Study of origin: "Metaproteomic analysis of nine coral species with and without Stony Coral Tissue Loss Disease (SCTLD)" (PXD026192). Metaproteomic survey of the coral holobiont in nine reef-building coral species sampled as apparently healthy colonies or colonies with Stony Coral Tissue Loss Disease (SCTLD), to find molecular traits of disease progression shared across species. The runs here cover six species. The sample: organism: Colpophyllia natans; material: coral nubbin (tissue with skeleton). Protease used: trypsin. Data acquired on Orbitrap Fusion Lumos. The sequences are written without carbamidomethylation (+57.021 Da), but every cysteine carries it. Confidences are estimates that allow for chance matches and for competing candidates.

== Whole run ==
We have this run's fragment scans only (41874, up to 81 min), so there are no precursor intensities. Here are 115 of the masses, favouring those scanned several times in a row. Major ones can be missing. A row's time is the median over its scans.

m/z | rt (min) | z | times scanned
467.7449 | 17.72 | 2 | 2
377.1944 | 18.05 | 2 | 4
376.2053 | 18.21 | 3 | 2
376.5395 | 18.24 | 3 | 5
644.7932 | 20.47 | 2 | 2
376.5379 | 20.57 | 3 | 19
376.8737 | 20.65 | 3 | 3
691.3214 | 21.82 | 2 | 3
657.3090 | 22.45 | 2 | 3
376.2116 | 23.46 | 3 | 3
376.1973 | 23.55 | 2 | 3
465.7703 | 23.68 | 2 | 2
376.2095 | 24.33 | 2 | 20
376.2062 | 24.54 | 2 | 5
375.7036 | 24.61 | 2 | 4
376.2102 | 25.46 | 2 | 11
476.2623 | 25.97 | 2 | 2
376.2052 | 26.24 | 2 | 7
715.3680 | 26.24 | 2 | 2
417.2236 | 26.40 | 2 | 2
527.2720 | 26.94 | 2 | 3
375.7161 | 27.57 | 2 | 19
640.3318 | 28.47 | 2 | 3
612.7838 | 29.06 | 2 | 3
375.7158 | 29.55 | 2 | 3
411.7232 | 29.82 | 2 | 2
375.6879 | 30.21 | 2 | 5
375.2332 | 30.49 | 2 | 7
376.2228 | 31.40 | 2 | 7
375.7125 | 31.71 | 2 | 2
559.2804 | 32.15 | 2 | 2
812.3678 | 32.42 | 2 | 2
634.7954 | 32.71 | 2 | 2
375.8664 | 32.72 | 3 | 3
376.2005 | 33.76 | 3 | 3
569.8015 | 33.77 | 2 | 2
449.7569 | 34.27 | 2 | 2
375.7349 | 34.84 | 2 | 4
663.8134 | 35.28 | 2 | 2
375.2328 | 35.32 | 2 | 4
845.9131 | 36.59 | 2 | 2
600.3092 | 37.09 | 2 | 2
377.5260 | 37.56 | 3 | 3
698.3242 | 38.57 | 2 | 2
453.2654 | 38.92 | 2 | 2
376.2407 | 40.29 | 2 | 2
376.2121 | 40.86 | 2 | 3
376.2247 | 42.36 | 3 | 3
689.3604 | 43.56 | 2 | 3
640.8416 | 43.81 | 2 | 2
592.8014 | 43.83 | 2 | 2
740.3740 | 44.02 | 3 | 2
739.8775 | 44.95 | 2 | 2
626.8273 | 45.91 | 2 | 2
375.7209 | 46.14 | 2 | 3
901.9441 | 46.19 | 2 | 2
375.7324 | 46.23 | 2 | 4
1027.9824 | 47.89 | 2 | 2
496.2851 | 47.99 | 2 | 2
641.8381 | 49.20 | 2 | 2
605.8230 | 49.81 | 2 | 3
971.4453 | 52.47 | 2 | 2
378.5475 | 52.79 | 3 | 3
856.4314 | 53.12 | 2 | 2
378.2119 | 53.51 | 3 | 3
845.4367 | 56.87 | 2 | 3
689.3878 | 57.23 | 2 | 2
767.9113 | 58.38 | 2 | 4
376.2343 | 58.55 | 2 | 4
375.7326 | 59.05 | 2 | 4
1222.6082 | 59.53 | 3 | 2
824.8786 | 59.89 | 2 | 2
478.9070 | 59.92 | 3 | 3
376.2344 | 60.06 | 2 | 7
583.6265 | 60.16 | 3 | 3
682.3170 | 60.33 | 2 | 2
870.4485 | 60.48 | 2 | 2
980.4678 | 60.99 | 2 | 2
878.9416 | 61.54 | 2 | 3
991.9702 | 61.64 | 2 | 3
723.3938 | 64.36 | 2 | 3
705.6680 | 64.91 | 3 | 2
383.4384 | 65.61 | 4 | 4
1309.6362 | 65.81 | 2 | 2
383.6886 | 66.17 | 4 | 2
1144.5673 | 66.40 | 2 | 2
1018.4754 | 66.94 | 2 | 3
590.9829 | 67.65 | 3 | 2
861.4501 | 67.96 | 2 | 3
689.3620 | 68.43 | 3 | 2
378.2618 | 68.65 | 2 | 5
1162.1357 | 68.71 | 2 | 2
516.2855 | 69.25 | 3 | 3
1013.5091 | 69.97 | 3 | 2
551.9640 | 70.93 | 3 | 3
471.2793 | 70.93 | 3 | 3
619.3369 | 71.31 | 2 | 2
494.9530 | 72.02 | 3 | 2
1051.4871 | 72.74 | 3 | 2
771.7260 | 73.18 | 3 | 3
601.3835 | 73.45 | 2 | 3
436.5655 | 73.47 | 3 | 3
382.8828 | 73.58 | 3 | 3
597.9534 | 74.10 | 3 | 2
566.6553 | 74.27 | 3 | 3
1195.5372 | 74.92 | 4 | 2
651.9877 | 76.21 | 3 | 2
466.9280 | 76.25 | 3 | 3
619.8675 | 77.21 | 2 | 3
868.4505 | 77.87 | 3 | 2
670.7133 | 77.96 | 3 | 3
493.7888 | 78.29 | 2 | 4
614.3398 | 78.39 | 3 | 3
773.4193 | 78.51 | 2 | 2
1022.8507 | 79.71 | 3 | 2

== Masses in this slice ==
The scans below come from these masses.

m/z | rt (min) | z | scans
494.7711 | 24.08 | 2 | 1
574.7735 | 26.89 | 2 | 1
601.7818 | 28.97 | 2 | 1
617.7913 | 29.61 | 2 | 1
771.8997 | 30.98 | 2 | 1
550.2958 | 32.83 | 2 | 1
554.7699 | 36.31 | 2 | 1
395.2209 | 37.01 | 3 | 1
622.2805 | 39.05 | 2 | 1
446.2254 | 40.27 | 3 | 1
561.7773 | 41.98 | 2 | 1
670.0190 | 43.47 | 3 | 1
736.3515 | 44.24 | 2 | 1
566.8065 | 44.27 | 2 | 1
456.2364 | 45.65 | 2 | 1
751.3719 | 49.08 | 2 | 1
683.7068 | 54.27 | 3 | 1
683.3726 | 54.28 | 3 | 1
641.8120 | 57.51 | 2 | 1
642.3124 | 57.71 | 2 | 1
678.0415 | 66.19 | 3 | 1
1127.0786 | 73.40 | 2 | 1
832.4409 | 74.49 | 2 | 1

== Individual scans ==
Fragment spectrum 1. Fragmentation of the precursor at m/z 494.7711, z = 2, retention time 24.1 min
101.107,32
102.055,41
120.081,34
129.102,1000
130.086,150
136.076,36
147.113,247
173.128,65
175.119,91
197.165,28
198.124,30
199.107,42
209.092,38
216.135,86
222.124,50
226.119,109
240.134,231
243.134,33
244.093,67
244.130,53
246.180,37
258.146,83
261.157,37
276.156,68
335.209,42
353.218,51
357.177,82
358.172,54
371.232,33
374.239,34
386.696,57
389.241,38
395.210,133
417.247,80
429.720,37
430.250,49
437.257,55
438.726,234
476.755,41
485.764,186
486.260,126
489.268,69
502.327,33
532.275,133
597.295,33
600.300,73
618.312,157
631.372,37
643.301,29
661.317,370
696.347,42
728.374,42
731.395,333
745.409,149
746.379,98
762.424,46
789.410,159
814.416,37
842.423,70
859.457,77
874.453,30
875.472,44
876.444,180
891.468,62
Interpreted peaks: {"y1 +K": 147.11, "y2 +E": 276.16, "y3 +L": 389.24, "y4 +L": 502.33, "y5 +E": 631.37, "y6 +N": 745.41, "b2 +KD": 244.13, "b3 +N": 358.17, "b5 +EL": 600.30, "b7 +LE": 842.42, "y1-18": 129.10, "y1-17": 130.09, "y2-18": 258.15, "y3-18": 371.23, "b2-18": 226.12, "a1": 101.11, "a2": 216.14, "prec-18^2": 485.76, "prec-17^2": 486.26, "int NEL": 357.18, "immonium E": 102.06}
ID: KDNELLEK 98%

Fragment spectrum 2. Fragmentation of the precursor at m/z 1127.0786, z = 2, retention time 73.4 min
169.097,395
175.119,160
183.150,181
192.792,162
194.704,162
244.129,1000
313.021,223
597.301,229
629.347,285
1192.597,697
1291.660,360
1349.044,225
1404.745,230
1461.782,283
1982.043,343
Interpreted peaks: {"y3 +PAG": 244.13, "b5": 629.35, "b10": 1192.60, "b11 +V": 1291.66, "b12 +L": 1404.75, "b13 +G": 1461.78, "int PA": 169.10}
ID: FLRPDFTSLDVLGFGSSGIPAG 90%

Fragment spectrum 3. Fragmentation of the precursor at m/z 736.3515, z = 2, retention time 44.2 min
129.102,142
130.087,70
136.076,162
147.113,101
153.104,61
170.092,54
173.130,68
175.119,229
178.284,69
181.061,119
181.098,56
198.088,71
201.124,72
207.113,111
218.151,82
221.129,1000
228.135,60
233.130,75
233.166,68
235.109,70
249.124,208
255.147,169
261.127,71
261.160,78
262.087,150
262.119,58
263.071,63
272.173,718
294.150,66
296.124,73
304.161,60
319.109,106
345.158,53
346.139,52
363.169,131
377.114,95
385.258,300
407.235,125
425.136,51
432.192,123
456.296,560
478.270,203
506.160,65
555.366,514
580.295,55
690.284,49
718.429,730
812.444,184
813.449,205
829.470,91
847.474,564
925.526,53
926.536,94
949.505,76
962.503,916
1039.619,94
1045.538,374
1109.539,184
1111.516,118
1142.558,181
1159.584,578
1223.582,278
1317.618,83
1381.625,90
Interpreted peaks: no assignments
ID: no reliable match

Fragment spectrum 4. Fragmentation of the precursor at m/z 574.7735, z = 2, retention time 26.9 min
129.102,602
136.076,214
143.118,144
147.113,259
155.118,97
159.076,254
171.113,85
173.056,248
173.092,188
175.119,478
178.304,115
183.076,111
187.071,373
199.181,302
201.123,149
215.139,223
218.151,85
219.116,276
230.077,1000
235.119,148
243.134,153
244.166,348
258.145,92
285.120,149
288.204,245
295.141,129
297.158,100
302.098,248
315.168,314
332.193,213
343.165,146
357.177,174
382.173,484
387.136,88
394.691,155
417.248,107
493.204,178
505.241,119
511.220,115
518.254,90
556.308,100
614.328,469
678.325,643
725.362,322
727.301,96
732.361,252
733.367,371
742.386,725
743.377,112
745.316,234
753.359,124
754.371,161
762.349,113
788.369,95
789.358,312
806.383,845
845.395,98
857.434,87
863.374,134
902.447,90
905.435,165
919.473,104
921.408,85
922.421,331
Interpreted peaks: {"y1 +R": 175.12, "y3 +E(+14.02)V": 417.25, "y5 +NM(+15.99)": 678.33, "y6 +Q": 806.38, "y7 +L": 919.47, "b2 +DG": 173.06, "b3 +G": 230.08, "b4 +L": 343.17, "y5-64": 614.33, "y6-64": 742.39, "y6-18": 788.37, "y6-17": 789.36, "y6-18^2": 394.69, "y7-17": 902.45, "a4": 315.17}
ID: DGGLQNM(+15.99)E(+14.02)VR 75%

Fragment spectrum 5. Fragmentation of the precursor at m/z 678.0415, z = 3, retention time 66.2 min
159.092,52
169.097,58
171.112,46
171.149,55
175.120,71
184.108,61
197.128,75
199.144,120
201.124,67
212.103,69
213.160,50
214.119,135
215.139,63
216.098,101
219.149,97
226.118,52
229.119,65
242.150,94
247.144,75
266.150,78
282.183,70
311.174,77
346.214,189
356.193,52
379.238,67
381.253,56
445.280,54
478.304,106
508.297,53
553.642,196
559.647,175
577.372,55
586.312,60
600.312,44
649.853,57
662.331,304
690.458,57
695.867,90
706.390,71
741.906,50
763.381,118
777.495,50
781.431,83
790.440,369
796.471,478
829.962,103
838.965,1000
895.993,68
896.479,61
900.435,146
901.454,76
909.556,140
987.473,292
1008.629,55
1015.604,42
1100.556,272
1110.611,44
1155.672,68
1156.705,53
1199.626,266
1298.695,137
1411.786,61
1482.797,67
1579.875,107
Interpreted peaks: {"y1 +R": 175.12, "y6": 662.33, "y7 +T": 763.38, "y8 +H": 900.44, "y9 +S": 987.47, "y10 +L": 1100.56, "y11 +V": 1199.63, "y11^2": 600.31, "y12 +V": 1298.70, "y12^2": 649.85, "y13 +L": 1411.79, "y13^2": 706.39, "y14 +A": 1482.80, "y14^2": 741.91, "y15 +P": 1579.88, "y15^2": 790.44, "y16^2 +P": 838.97, "y17^2 +N": 895.99, "b3 +AAV": 242.15, "b4 +N": 356.19, "y15-18^2": 781.43, "y16-18^2": 829.96, "int PA": 169.10, "int AV": 171.11, "int VV-28": 171.15, "int NP-28": 184.11, "int VV": 199.14, "int LS": 201.12, "int NP": 212.10, "int LV": 213.16, "int VN": 214.12, "int PPA": 266.15, "int PAL": 282.18, "int VNP": 311.17, "int PPAL": 379.24, "int PALV": 381.25, "int PPALV": 478.30, "int PPALVV": 577.37}
ID: AAVNPPALVVLSHTPMSATR 99%

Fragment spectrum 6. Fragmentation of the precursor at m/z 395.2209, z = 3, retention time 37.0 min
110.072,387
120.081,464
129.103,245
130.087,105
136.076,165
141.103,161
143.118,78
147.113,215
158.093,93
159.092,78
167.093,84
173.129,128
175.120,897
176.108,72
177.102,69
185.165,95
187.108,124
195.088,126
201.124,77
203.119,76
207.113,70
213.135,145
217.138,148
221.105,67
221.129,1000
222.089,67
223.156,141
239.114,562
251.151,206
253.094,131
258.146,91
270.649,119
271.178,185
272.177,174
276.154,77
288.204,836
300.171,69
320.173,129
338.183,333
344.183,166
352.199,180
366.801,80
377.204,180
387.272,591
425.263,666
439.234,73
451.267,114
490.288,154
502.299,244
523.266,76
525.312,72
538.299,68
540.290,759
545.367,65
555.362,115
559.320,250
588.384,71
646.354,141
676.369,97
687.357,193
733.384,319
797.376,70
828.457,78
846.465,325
Interpreted peaks: {"y1 +R": 175.12, "y2 +L": 288.20, "y3 +V": 387.27, "y4 +D": 502.30, "y5 +G": 559.32, "y6 +S": 646.35, "y7 +S": 733.38, "y8 +L": 846.47, "b2 +VT": 201.12, "b3 +H": 338.18, "b4 +L": 451.27, "b5 +S": 538.30, "b8 +SGD": 797.38, "y1-17": 158.09, "y2-17": 271.18, "y8-18": 828.46, "b3-18": 320.17, "a2": 173.13, "int THL": 352.20, "int THLS": 439.23, "immonium H": 110.07}
ID: VTHLSSGDVLR 99%

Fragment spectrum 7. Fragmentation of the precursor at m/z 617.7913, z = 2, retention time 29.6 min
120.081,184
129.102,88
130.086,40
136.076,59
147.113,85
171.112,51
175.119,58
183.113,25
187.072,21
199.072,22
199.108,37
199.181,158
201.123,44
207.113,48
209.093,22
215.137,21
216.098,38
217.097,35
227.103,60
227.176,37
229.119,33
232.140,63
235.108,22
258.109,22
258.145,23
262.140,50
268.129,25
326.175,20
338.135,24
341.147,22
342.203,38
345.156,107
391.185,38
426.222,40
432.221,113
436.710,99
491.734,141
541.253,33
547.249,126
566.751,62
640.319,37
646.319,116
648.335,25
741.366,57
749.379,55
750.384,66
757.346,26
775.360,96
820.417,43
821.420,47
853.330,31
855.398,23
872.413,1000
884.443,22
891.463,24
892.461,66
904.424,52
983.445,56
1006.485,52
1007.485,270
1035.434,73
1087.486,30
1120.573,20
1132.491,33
Interpreted peaks: {"y1 +R": 175.12, "y2 +G": 232.14, "y4 +AE": 432.22, "y5 +D": 547.25, "y6 +V": 646.32, "y7 +E": 775.36, "y8 +P": 872.41, "y8^2": 436.71, "b2 +FS": 235.11, "y7-18": 757.35, "y9-17": 983.45, "y9-18^2": 491.73, "b2-18": 217.10, "b3-18": 345.16, "a2": 207.11, "int DA": 187.07, "int PE-28": 199.11, "int EV-28": 201.12, "int PE-18": 209.09, "int SQ": 216.10, "int PE": 227.10, "int EV": 229.12, "int AEG": 258.11, "immonium F": 120.08}
ID: FSQPEVDAEGR 99%

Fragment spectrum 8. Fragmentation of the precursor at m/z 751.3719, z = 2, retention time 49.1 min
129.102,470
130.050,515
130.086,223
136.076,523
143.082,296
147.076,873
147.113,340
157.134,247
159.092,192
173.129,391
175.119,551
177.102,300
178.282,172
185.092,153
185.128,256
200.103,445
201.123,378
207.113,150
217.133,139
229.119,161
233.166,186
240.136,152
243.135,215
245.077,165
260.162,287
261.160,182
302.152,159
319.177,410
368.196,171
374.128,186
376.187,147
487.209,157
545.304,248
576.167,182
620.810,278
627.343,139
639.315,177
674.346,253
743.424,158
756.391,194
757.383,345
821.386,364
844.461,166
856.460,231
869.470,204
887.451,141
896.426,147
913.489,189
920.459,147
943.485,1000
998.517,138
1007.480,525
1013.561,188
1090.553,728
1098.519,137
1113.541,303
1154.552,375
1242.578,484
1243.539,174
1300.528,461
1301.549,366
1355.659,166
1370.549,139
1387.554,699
Interpreted peaks: {"y1 +Q": 147.08, "y2 +L": 260.16, "b5": 627.34, "b6 +E": 756.39, "b7 +L": 869.47, "b8 +E": 998.52, "b9 +D": 1113.54, "b10 +E": 1242.58, "b11 +L": 1355.66, "y1-17": 130.05, "y2-17": 243.14, "y4-17": 487.21, "b2-17": 240.14, "b3-17": 368.20}
ID: KQQIEELEDELQ 99%

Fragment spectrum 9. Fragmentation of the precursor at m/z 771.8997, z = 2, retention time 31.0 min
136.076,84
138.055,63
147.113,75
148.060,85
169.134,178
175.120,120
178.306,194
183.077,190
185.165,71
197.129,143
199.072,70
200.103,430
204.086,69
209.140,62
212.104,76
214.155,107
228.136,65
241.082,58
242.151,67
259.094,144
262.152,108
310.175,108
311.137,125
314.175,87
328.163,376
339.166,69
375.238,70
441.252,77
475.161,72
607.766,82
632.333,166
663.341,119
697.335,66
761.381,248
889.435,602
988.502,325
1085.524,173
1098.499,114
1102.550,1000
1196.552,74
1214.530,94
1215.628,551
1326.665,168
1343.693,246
Interpreted peaks: {"y1 +R": 175.12, "y2 +S": 262.15, "y3 +I": 375.24, "y5 +QE": 632.33, "y6 +E": 761.38, "y7 +Q": 889.44, "y8 +V": 988.50, "y9 +N": 1102.55, "y10 +I": 1215.63, "y11 +Q": 1343.69, "b2 +AQ": 200.10, "b3 +Q": 328.16, "b4 +I": 441.25, "y9-17": 1085.52, "y11-17": 1326.67, "y11-18^2": 663.34, "b2-17": 183.08, "b3-17": 311.14, "int QI-28": 214.16, "int IN": 228.14, "int QI": 242.15}
ID: AQQINVQEQEISR 99%

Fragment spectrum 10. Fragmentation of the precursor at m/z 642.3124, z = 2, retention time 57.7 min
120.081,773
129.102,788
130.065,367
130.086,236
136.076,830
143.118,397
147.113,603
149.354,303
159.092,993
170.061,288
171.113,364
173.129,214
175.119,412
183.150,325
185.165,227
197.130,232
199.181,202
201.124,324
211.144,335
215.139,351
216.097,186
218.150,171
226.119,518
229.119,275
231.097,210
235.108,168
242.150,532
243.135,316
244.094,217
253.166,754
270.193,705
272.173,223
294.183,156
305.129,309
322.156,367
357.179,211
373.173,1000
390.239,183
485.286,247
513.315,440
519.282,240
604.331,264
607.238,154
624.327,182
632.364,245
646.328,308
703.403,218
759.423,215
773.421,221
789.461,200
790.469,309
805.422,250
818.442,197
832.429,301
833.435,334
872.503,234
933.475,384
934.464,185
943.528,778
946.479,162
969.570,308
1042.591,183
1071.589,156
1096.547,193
Interpreted peaks: {"y1 +K": 147.11, "y2 +A": 218.15, "y4 +TA": 390.24, "y5 +E": 519.28, "y6 +L": 632.36, "y7 +W": 818.44, "y8 +D": 933.48, "y9 +Y": 1096.55, "y1-18": 129.10, "y1-17": 130.09, "y2-17": 201.12, "a2": 322.16, "int ETAA": 373.17, "immonium Y": 136.08, "immonium W": 159.09}
ID: WYDWLETAAK at M+1 99%

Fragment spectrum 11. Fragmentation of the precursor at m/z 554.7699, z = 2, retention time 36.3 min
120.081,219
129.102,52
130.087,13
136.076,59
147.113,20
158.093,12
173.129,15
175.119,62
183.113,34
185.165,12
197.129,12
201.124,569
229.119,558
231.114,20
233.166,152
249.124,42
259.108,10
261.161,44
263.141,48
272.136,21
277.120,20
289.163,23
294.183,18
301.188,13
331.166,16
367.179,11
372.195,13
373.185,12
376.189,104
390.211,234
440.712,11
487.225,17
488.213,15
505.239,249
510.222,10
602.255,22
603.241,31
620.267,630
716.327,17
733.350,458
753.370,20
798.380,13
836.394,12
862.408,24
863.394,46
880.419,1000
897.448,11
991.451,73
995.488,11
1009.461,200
Interpreted peaks: {"y1 +R": 175.12, "y2 +N": 289.16, "y3 +T": 390.21, "y4 +D": 505.24, "y5 +D": 620.27, "y6 +L": 733.35, "y6^2": 367.18, "y7 +F": 880.42, "y7^2": 440.71, "y8 +E": 1009.46, "b2 +VE": 229.12, "b3 +F": 376.19, "y1-17": 158.09, "y2-17": 272.14, "y3-17": 373.19, "y4-18": 487.23, "y4-17": 488.21, "y5-18": 602.26, "y5-17": 603.24, "y6-17": 716.33, "y7-18": 862.41, "y7-17": 863.39, "y8-18": 991.45, "a2": 201.12, "int FL-28": 233.17, "int EF-28": 249.12, "int EF-18": 259.11, "int FL": 261.16, "int EF": 277.12, "immonium F": 120.08}
ID: VEFLDDTNR 99%

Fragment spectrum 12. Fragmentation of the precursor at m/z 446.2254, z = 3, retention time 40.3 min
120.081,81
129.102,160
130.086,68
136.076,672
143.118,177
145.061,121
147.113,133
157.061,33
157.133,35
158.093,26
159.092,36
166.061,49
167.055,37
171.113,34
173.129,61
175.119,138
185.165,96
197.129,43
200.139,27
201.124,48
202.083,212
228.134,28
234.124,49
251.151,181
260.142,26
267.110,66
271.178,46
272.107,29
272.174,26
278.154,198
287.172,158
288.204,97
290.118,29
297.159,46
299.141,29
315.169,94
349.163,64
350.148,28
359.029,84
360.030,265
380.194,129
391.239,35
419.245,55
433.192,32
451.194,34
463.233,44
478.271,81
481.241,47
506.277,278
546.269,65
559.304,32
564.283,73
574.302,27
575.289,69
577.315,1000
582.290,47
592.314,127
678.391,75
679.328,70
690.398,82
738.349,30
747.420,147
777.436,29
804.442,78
Interpreted peaks: {"y1 +K": 147.11, "y2 +M": 278.15, "y3 +I": 391.24, "y4 +S": 478.27, "y5 +N": 592.31, "b2 +IH": 251.15, "b3 +E": 380.19, "b4 +T": 481.24, "b5 +T": 582.29, "y1-18": 129.10, "y1-17": 130.09, "y2-18": 260.14, "y5-18": 574.30, "y5-17": 575.29, "y6-17": 738.35, "b4-18": 463.23, "b5-18": 564.28, "int NSI-18": 297.16, "int NSI": 315.17, "immonium Y": 136.08}
ID: IHETTYNSIMK 99%

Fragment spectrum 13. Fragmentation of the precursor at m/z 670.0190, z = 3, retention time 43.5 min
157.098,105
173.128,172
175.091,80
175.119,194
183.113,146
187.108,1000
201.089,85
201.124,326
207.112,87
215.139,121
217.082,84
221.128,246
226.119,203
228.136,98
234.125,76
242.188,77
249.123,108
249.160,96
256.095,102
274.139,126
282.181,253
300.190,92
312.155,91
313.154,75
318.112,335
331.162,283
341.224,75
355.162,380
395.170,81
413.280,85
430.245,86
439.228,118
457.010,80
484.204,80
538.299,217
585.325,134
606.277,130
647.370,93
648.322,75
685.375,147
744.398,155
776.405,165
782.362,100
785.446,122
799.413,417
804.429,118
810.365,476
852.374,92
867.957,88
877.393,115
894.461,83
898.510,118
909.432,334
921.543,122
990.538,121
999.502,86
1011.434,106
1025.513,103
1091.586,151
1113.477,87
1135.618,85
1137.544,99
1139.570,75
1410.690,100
Interpreted peaks: {"y2 +PA": 187.11, "y3 +S": 274.14, "y9": 1011.43, "b2 +VT": 201.12, "b3 +V": 300.19, "b4 +L": 413.28, "b7 +KDE": 785.45, "b8 +L": 898.51, "b15^2": 867.96, "b2-18": 183.11, "b3-18": 282.18, "a2": 173.13, "int QHE": 395.17}
ID: VTVLKDELVQSQHEQSPA 90%

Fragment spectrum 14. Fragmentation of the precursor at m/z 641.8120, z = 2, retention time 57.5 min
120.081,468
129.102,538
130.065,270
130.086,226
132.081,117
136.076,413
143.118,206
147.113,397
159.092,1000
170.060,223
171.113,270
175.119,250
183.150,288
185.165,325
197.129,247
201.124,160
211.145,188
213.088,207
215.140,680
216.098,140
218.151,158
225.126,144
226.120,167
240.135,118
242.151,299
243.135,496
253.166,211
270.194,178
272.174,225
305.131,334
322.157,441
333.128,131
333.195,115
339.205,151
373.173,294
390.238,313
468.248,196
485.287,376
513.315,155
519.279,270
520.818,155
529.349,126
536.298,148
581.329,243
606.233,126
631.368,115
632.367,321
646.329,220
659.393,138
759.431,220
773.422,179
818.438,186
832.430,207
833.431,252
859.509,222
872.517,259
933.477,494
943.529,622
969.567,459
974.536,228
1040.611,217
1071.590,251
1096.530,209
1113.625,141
Interpreted peaks: {"y1 +K": 147.11, "y2 +A": 218.15, "y4 +TA": 390.24, "y5 +E": 519.28, "y6 +L": 632.37, "y7 +W": 818.44, "y8 +D": 933.48, "y9 +Y": 1096.53, "y1-18": 129.10, "y1-17": 130.09, "y2-17": 201.12, "a2": 322.16, "int ETAA": 373.17, "immonium Y": 136.08, "immonium W": 159.09}
ID: WYDWLETAAK 99%
Likely interfering peptide: ELAPLQELIEK (2+), giving b2 243.14, y5 631.37, y6 759.43, y7 872.52, y8 969.57

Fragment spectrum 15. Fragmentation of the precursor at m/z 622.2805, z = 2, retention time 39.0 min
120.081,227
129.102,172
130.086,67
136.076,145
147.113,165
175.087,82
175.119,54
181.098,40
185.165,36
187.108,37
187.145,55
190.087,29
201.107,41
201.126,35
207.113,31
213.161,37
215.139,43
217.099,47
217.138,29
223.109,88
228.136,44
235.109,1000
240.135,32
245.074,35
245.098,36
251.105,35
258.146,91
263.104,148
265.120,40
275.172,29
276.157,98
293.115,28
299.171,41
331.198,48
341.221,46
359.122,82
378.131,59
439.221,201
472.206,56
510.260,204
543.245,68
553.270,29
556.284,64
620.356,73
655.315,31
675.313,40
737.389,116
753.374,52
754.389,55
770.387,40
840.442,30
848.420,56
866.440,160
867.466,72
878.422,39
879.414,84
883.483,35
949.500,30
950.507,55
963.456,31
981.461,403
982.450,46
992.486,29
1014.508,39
Interpreted peaks: {"y1 +K": 147.11, "y2 +E": 276.16, "y3 +Y": 439.22, "y4 +A": 510.26, "y6 +NL": 737.39, "y7 +E": 866.44, "y8 +D": 981.46, "b2 +DF": 263.10, "b3 +D": 378.13, "y1-18": 129.10, "y1-17": 130.09, "y2-18": 258.15, "y7-18": 848.42, "y8-18": 963.46, "a2": 235.11, "int NL": 228.14, "int YE-28": 265.12, "int YE": 293.12, "int DEN": 359.12, "int DENL": 472.21, "immonium F": 120.08, "immonium Y": 136.08}
ID: DFDENLAYEK 99%

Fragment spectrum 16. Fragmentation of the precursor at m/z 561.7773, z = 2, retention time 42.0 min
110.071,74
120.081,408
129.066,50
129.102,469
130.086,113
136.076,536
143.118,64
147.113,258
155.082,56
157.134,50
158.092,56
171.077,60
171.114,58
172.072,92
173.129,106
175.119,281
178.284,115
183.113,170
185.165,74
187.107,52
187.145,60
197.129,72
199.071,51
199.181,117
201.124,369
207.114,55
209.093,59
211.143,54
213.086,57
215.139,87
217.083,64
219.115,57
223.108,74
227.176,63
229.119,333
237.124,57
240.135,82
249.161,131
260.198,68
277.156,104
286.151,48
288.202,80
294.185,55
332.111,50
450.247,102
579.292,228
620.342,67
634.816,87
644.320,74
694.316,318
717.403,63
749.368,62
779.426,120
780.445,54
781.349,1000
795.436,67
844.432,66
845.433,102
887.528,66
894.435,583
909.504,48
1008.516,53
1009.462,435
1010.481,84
Interpreted peaks: {"y1 +R": 175.12, "y3 +FQ": 450.25, "y4 +E": 579.29, "y5 +D": 694.32, "y6 +S": 781.35, "y7 +I": 894.44, "y8 +D": 1009.46, "b2 +LD": 229.12, "y1-17": 158.09, "y2-17": 286.15, "a2": 201.12, "int SDE": 332.11, "immonium F": 120.08}
ID: LDISDEFQR 99%

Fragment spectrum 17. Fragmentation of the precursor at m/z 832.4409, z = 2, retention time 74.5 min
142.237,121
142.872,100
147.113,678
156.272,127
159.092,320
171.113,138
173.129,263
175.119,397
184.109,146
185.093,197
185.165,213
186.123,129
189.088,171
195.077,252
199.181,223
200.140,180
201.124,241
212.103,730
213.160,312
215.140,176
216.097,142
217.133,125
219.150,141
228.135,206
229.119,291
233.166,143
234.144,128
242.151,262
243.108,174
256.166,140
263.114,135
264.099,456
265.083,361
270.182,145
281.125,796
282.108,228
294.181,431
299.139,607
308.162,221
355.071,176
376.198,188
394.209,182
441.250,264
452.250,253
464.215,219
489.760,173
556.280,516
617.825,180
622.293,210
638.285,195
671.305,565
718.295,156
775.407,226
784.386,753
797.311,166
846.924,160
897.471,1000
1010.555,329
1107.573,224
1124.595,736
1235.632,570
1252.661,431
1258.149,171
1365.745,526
Interpreted peaks: {"y1 +K": 147.11, "y2 +F": 294.18, "y3 +F": 441.25, "y4 +D": 556.28, "y5 +D": 671.31, "y6 +L": 784.39, "y7 +L": 897.47, "y8 +L": 1010.56, "y9 +N": 1124.60, "y10 +Q": 1252.66, "y11 +L": 1365.75, "y13^2 +PS": 775.41, "b2 +NP": 212.10, "b3 +S": 299.14, "y9-17": 1107.57, "y10-17": 1235.63, "y10-18^2": 617.83, "b2-17": 195.08, "b3-18": 281.13, "b3-17": 282.11, "b4-18": 394.21, "a2": 184.11, "int SL-28": 173.13, "int PS": 185.09, "int NL-28": 200.14, "int SL": 201.12, "int NL": 228.14, "int LD": 229.12, "int LQ": 242.15, "int QN": 243.11}
ID: NPSLQNLLLDDFFK 99%

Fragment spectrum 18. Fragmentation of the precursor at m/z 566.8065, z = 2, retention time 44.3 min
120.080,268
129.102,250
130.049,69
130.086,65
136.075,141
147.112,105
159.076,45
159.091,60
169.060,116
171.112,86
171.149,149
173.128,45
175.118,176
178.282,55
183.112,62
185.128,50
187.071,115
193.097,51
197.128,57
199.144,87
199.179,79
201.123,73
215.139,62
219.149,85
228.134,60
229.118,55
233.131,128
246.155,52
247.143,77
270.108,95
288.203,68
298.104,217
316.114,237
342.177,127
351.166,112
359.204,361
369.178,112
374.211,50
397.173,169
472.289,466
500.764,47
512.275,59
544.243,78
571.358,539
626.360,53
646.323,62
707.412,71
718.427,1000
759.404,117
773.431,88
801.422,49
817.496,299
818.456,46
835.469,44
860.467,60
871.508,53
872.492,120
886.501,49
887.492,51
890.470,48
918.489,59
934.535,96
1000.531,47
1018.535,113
Interpreted peaks: {"y1 +R": 175.12, "y3 +PS": 359.20, "y4 +L": 472.29, "y5 +V": 571.36, "y6 +F": 718.43, "y7 +V": 817.50, "b2 +EG": 187.07, "b3 +E": 316.11, "y3-17": 342.18, "b2-18": 169.06, "b3-18": 298.10, "b4-18": 397.17, "b5-18": 544.24, "a2": 159.08, "int EV-28": 201.12, "int VF-28": 219.15, "int EV": 229.12, "int VF": 247.14, "immonium F": 120.08}
ID: EGEVFVLPSR 99%

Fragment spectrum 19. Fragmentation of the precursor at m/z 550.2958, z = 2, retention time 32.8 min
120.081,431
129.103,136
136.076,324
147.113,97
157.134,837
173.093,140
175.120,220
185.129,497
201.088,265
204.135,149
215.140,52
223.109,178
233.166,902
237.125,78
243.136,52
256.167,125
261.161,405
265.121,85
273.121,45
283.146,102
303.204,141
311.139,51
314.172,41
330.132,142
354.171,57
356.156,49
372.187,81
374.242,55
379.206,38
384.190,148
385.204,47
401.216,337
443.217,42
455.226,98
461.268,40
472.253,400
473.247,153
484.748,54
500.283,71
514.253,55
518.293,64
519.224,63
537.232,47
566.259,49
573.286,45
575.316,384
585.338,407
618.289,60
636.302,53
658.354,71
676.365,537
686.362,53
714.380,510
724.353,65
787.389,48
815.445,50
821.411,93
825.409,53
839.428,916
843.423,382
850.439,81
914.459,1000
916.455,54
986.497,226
Interpreted peaks: {"y1 +K": 147.11, "y2 +G": 204.14, "y3 +V": 303.20, "y4 +A": 374.24, "y5 +S": 461.27, "y6 +G": 518.29, "y7 +G": 575.32, "y8 +T": 676.37, "y9 +Y": 839.43, "y10 +F": 986.50, "b2 +IF": 261.16, "y1-18": 129.10, "y6-18": 500.28, "y8-18": 658.35, "y9-18": 821.41, "y10-18^2": 484.75, "a2": 233.17, "int GGSA": 273.12, "immonium F": 120.08, "immonium Y": 136.08}
ID: IFYTGGSAVGK 99%

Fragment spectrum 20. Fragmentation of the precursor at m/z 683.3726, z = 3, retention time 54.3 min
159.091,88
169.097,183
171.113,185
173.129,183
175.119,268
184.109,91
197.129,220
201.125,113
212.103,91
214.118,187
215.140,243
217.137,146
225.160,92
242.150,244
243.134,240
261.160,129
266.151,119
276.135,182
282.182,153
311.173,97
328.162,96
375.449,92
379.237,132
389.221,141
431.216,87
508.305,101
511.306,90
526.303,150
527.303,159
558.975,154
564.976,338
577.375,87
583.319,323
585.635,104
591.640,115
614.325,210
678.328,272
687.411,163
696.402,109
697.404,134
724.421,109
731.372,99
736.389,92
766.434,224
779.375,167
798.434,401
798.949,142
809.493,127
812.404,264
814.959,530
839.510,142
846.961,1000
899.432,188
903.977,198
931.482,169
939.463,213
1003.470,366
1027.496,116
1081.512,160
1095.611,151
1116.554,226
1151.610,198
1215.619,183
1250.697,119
Against scan 5, this peptide measures about 15.99 Da heavier. Shared peaks include scan 5's b3 and y1. Shifted by that mass: that scan's y6 to 678.33, y7 to 779.38, y9 to 1003.47, y10 to 1116.55, y11 to 1215.62.
Interpreted peaks: {"y1 +R": 175.12, "y6": 678.33, "y7 +T": 779.38, "y9 +SH": 1003.47, "y10 +L": 1116.55, "y11 +V": 1215.62, "y15^2": 798.43, "y16^2 +P": 846.96, "y17^2 +N": 903.98, "b3 +AAV": 242.15, "y6-64": 614.33, "y9-64": 939.46, "y12-64": 1250.70, "y15-64^2": 766.43, "y16-64^2": 814.96, "int PPA": 266.15, "int PAL": 282.18, "int VNP": 311.17, "int PPAL": 379.24, "int PPALVV": 577.38}
ID: AAVNPPALVVLSHTPM(+15.99)SATR 90%

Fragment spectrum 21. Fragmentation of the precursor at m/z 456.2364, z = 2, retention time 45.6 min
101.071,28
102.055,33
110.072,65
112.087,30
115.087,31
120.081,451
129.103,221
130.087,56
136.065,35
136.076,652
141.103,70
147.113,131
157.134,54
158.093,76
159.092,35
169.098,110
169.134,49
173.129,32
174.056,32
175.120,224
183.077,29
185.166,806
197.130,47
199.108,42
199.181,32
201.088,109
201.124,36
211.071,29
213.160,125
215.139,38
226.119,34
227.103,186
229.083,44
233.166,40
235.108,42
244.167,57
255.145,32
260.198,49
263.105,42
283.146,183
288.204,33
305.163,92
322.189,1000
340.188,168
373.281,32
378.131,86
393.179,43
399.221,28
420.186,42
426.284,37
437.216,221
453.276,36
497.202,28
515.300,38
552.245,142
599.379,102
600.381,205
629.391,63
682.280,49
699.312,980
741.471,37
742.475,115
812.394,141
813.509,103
Interpreted peaks: {"y1 +R": 175.12, "y2 +F": 322.19, "y3 +D": 437.22, "y4 +D": 552.25, "y5 +F": 699.31, "y6 +I": 812.39, "b2 +VI": 213.16, "y1-17": 158.09, "y2-17": 305.16, "y3-17": 420.19, "y5-17": 682.28, "a2": 185.17, "int FD-28": 235.11, "int FD": 263.11, "int FDD": 378.13, "immonium R-17": 112.09, "immonium F": 120.08}
ID: VIFDDFR 99%

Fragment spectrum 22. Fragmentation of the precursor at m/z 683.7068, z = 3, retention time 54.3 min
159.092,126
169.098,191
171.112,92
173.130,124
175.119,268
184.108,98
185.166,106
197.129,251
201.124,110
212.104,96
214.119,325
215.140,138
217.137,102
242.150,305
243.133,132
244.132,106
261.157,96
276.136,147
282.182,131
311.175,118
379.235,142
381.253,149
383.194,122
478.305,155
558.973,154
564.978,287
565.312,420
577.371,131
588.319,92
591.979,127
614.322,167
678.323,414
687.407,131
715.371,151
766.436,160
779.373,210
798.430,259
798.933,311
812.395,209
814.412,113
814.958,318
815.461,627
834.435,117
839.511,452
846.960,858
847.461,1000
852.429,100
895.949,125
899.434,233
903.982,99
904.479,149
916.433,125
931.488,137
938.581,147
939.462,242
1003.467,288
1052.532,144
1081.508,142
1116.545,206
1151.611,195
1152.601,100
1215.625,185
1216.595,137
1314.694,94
Interpreted peaks: {"y1 +R": 175.12, "y6": 678.32, "y7 +T": 779.37, "y8 +H": 916.43, "y9 +S": 1003.47, "y10 +L": 1116.55, "y11 +V": 1215.63, "y12 +V": 1314.69, "y15^2 +PAL": 798.43, "y16^2 +P": 846.96, "y17^2 +N": 903.98, "b3 +AAV": 242.15, "y7-64": 715.37, "y8-64": 852.43, "y9-64": 939.46, "y11-64": 1151.61, "y15-64^2": 766.44, "y16-64^2": 814.96, "b16-18^2": 798.93, "int PAL": 282.18, "int PPAL": 379.24, "int PALV": 381.25, "int PPALV": 478.31, "int PPALVV": 577.37, "y16-64^2+i": 815.46, "y16^2+i": 847.46, "y17^2+i": 904.48}
ID: AAVNPPALVVLSHTPM(+15.99)SATR at M+1 98%

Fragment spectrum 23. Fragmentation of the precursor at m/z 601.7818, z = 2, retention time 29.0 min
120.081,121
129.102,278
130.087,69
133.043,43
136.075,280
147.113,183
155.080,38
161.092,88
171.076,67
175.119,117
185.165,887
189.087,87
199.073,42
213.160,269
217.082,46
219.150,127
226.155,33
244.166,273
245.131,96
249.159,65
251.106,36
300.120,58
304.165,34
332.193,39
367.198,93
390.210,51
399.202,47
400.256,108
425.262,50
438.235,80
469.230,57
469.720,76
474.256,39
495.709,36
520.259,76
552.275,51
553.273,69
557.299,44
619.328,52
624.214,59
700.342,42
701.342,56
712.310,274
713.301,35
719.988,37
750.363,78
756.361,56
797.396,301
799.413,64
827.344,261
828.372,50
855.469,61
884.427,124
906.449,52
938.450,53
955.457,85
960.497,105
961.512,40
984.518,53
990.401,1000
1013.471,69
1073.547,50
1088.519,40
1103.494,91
Interpreted peaks: {"y1 +K": 147.11, "y3 +GY": 367.20, "y4 +A": 438.24, "y5 +N": 552.28, "y6 +C": 712.31, "y7 +D": 827.34, "y8 +Y": 990.40, "y8^2": 495.71, "y9 +I": 1103.49, "b2 +VI": 213.16, "y1-18": 129.10, "y1-17": 130.09, "a2": 185.17, "immonium C(cam)": 133.04, "immonium Y": 136.08}
ID: VIYDCNAGYK 99%

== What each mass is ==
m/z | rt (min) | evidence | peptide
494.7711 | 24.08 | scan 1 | KDNELLEK
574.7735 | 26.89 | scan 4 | DGGLQNM(+15.99)E(+14.02)VR (uncertain)
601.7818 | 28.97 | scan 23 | VIYDCNAGYK
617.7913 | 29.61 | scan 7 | FSQPEVDAEGR
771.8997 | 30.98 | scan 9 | AQQINVQEQEISR
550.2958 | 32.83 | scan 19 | IFYTGGSAVGK
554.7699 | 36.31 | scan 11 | VEFLDDTNR
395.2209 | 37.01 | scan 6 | VTHLSSGDVLR
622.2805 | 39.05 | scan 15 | DFDENLAYEK
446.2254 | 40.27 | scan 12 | IHETTYNSIMK
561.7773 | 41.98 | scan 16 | LDISDEFQR
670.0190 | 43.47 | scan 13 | VTVLKDELVQSQHEQSPA
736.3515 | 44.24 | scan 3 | not assigned
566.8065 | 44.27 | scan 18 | EGEVFVLPSR
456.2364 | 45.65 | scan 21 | VIFDDFR
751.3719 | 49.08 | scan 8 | KQQIEELEDELQ
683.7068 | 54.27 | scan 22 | AAVNPPALVVLSHTPM(+15.99)SATR at M+1
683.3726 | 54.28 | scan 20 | AAVNPPALVVLSHTPM(+15.99)SATR
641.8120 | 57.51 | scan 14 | WYDWLETAAK
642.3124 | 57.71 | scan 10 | WYDWLETAAK at M+1
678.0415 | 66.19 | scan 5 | AAVNPPALVVLSHTPMSATR
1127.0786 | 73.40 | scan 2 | FLRPDFTSLDVLGFGSSGIPAG
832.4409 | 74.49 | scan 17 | NPSLQNLLLDDFFK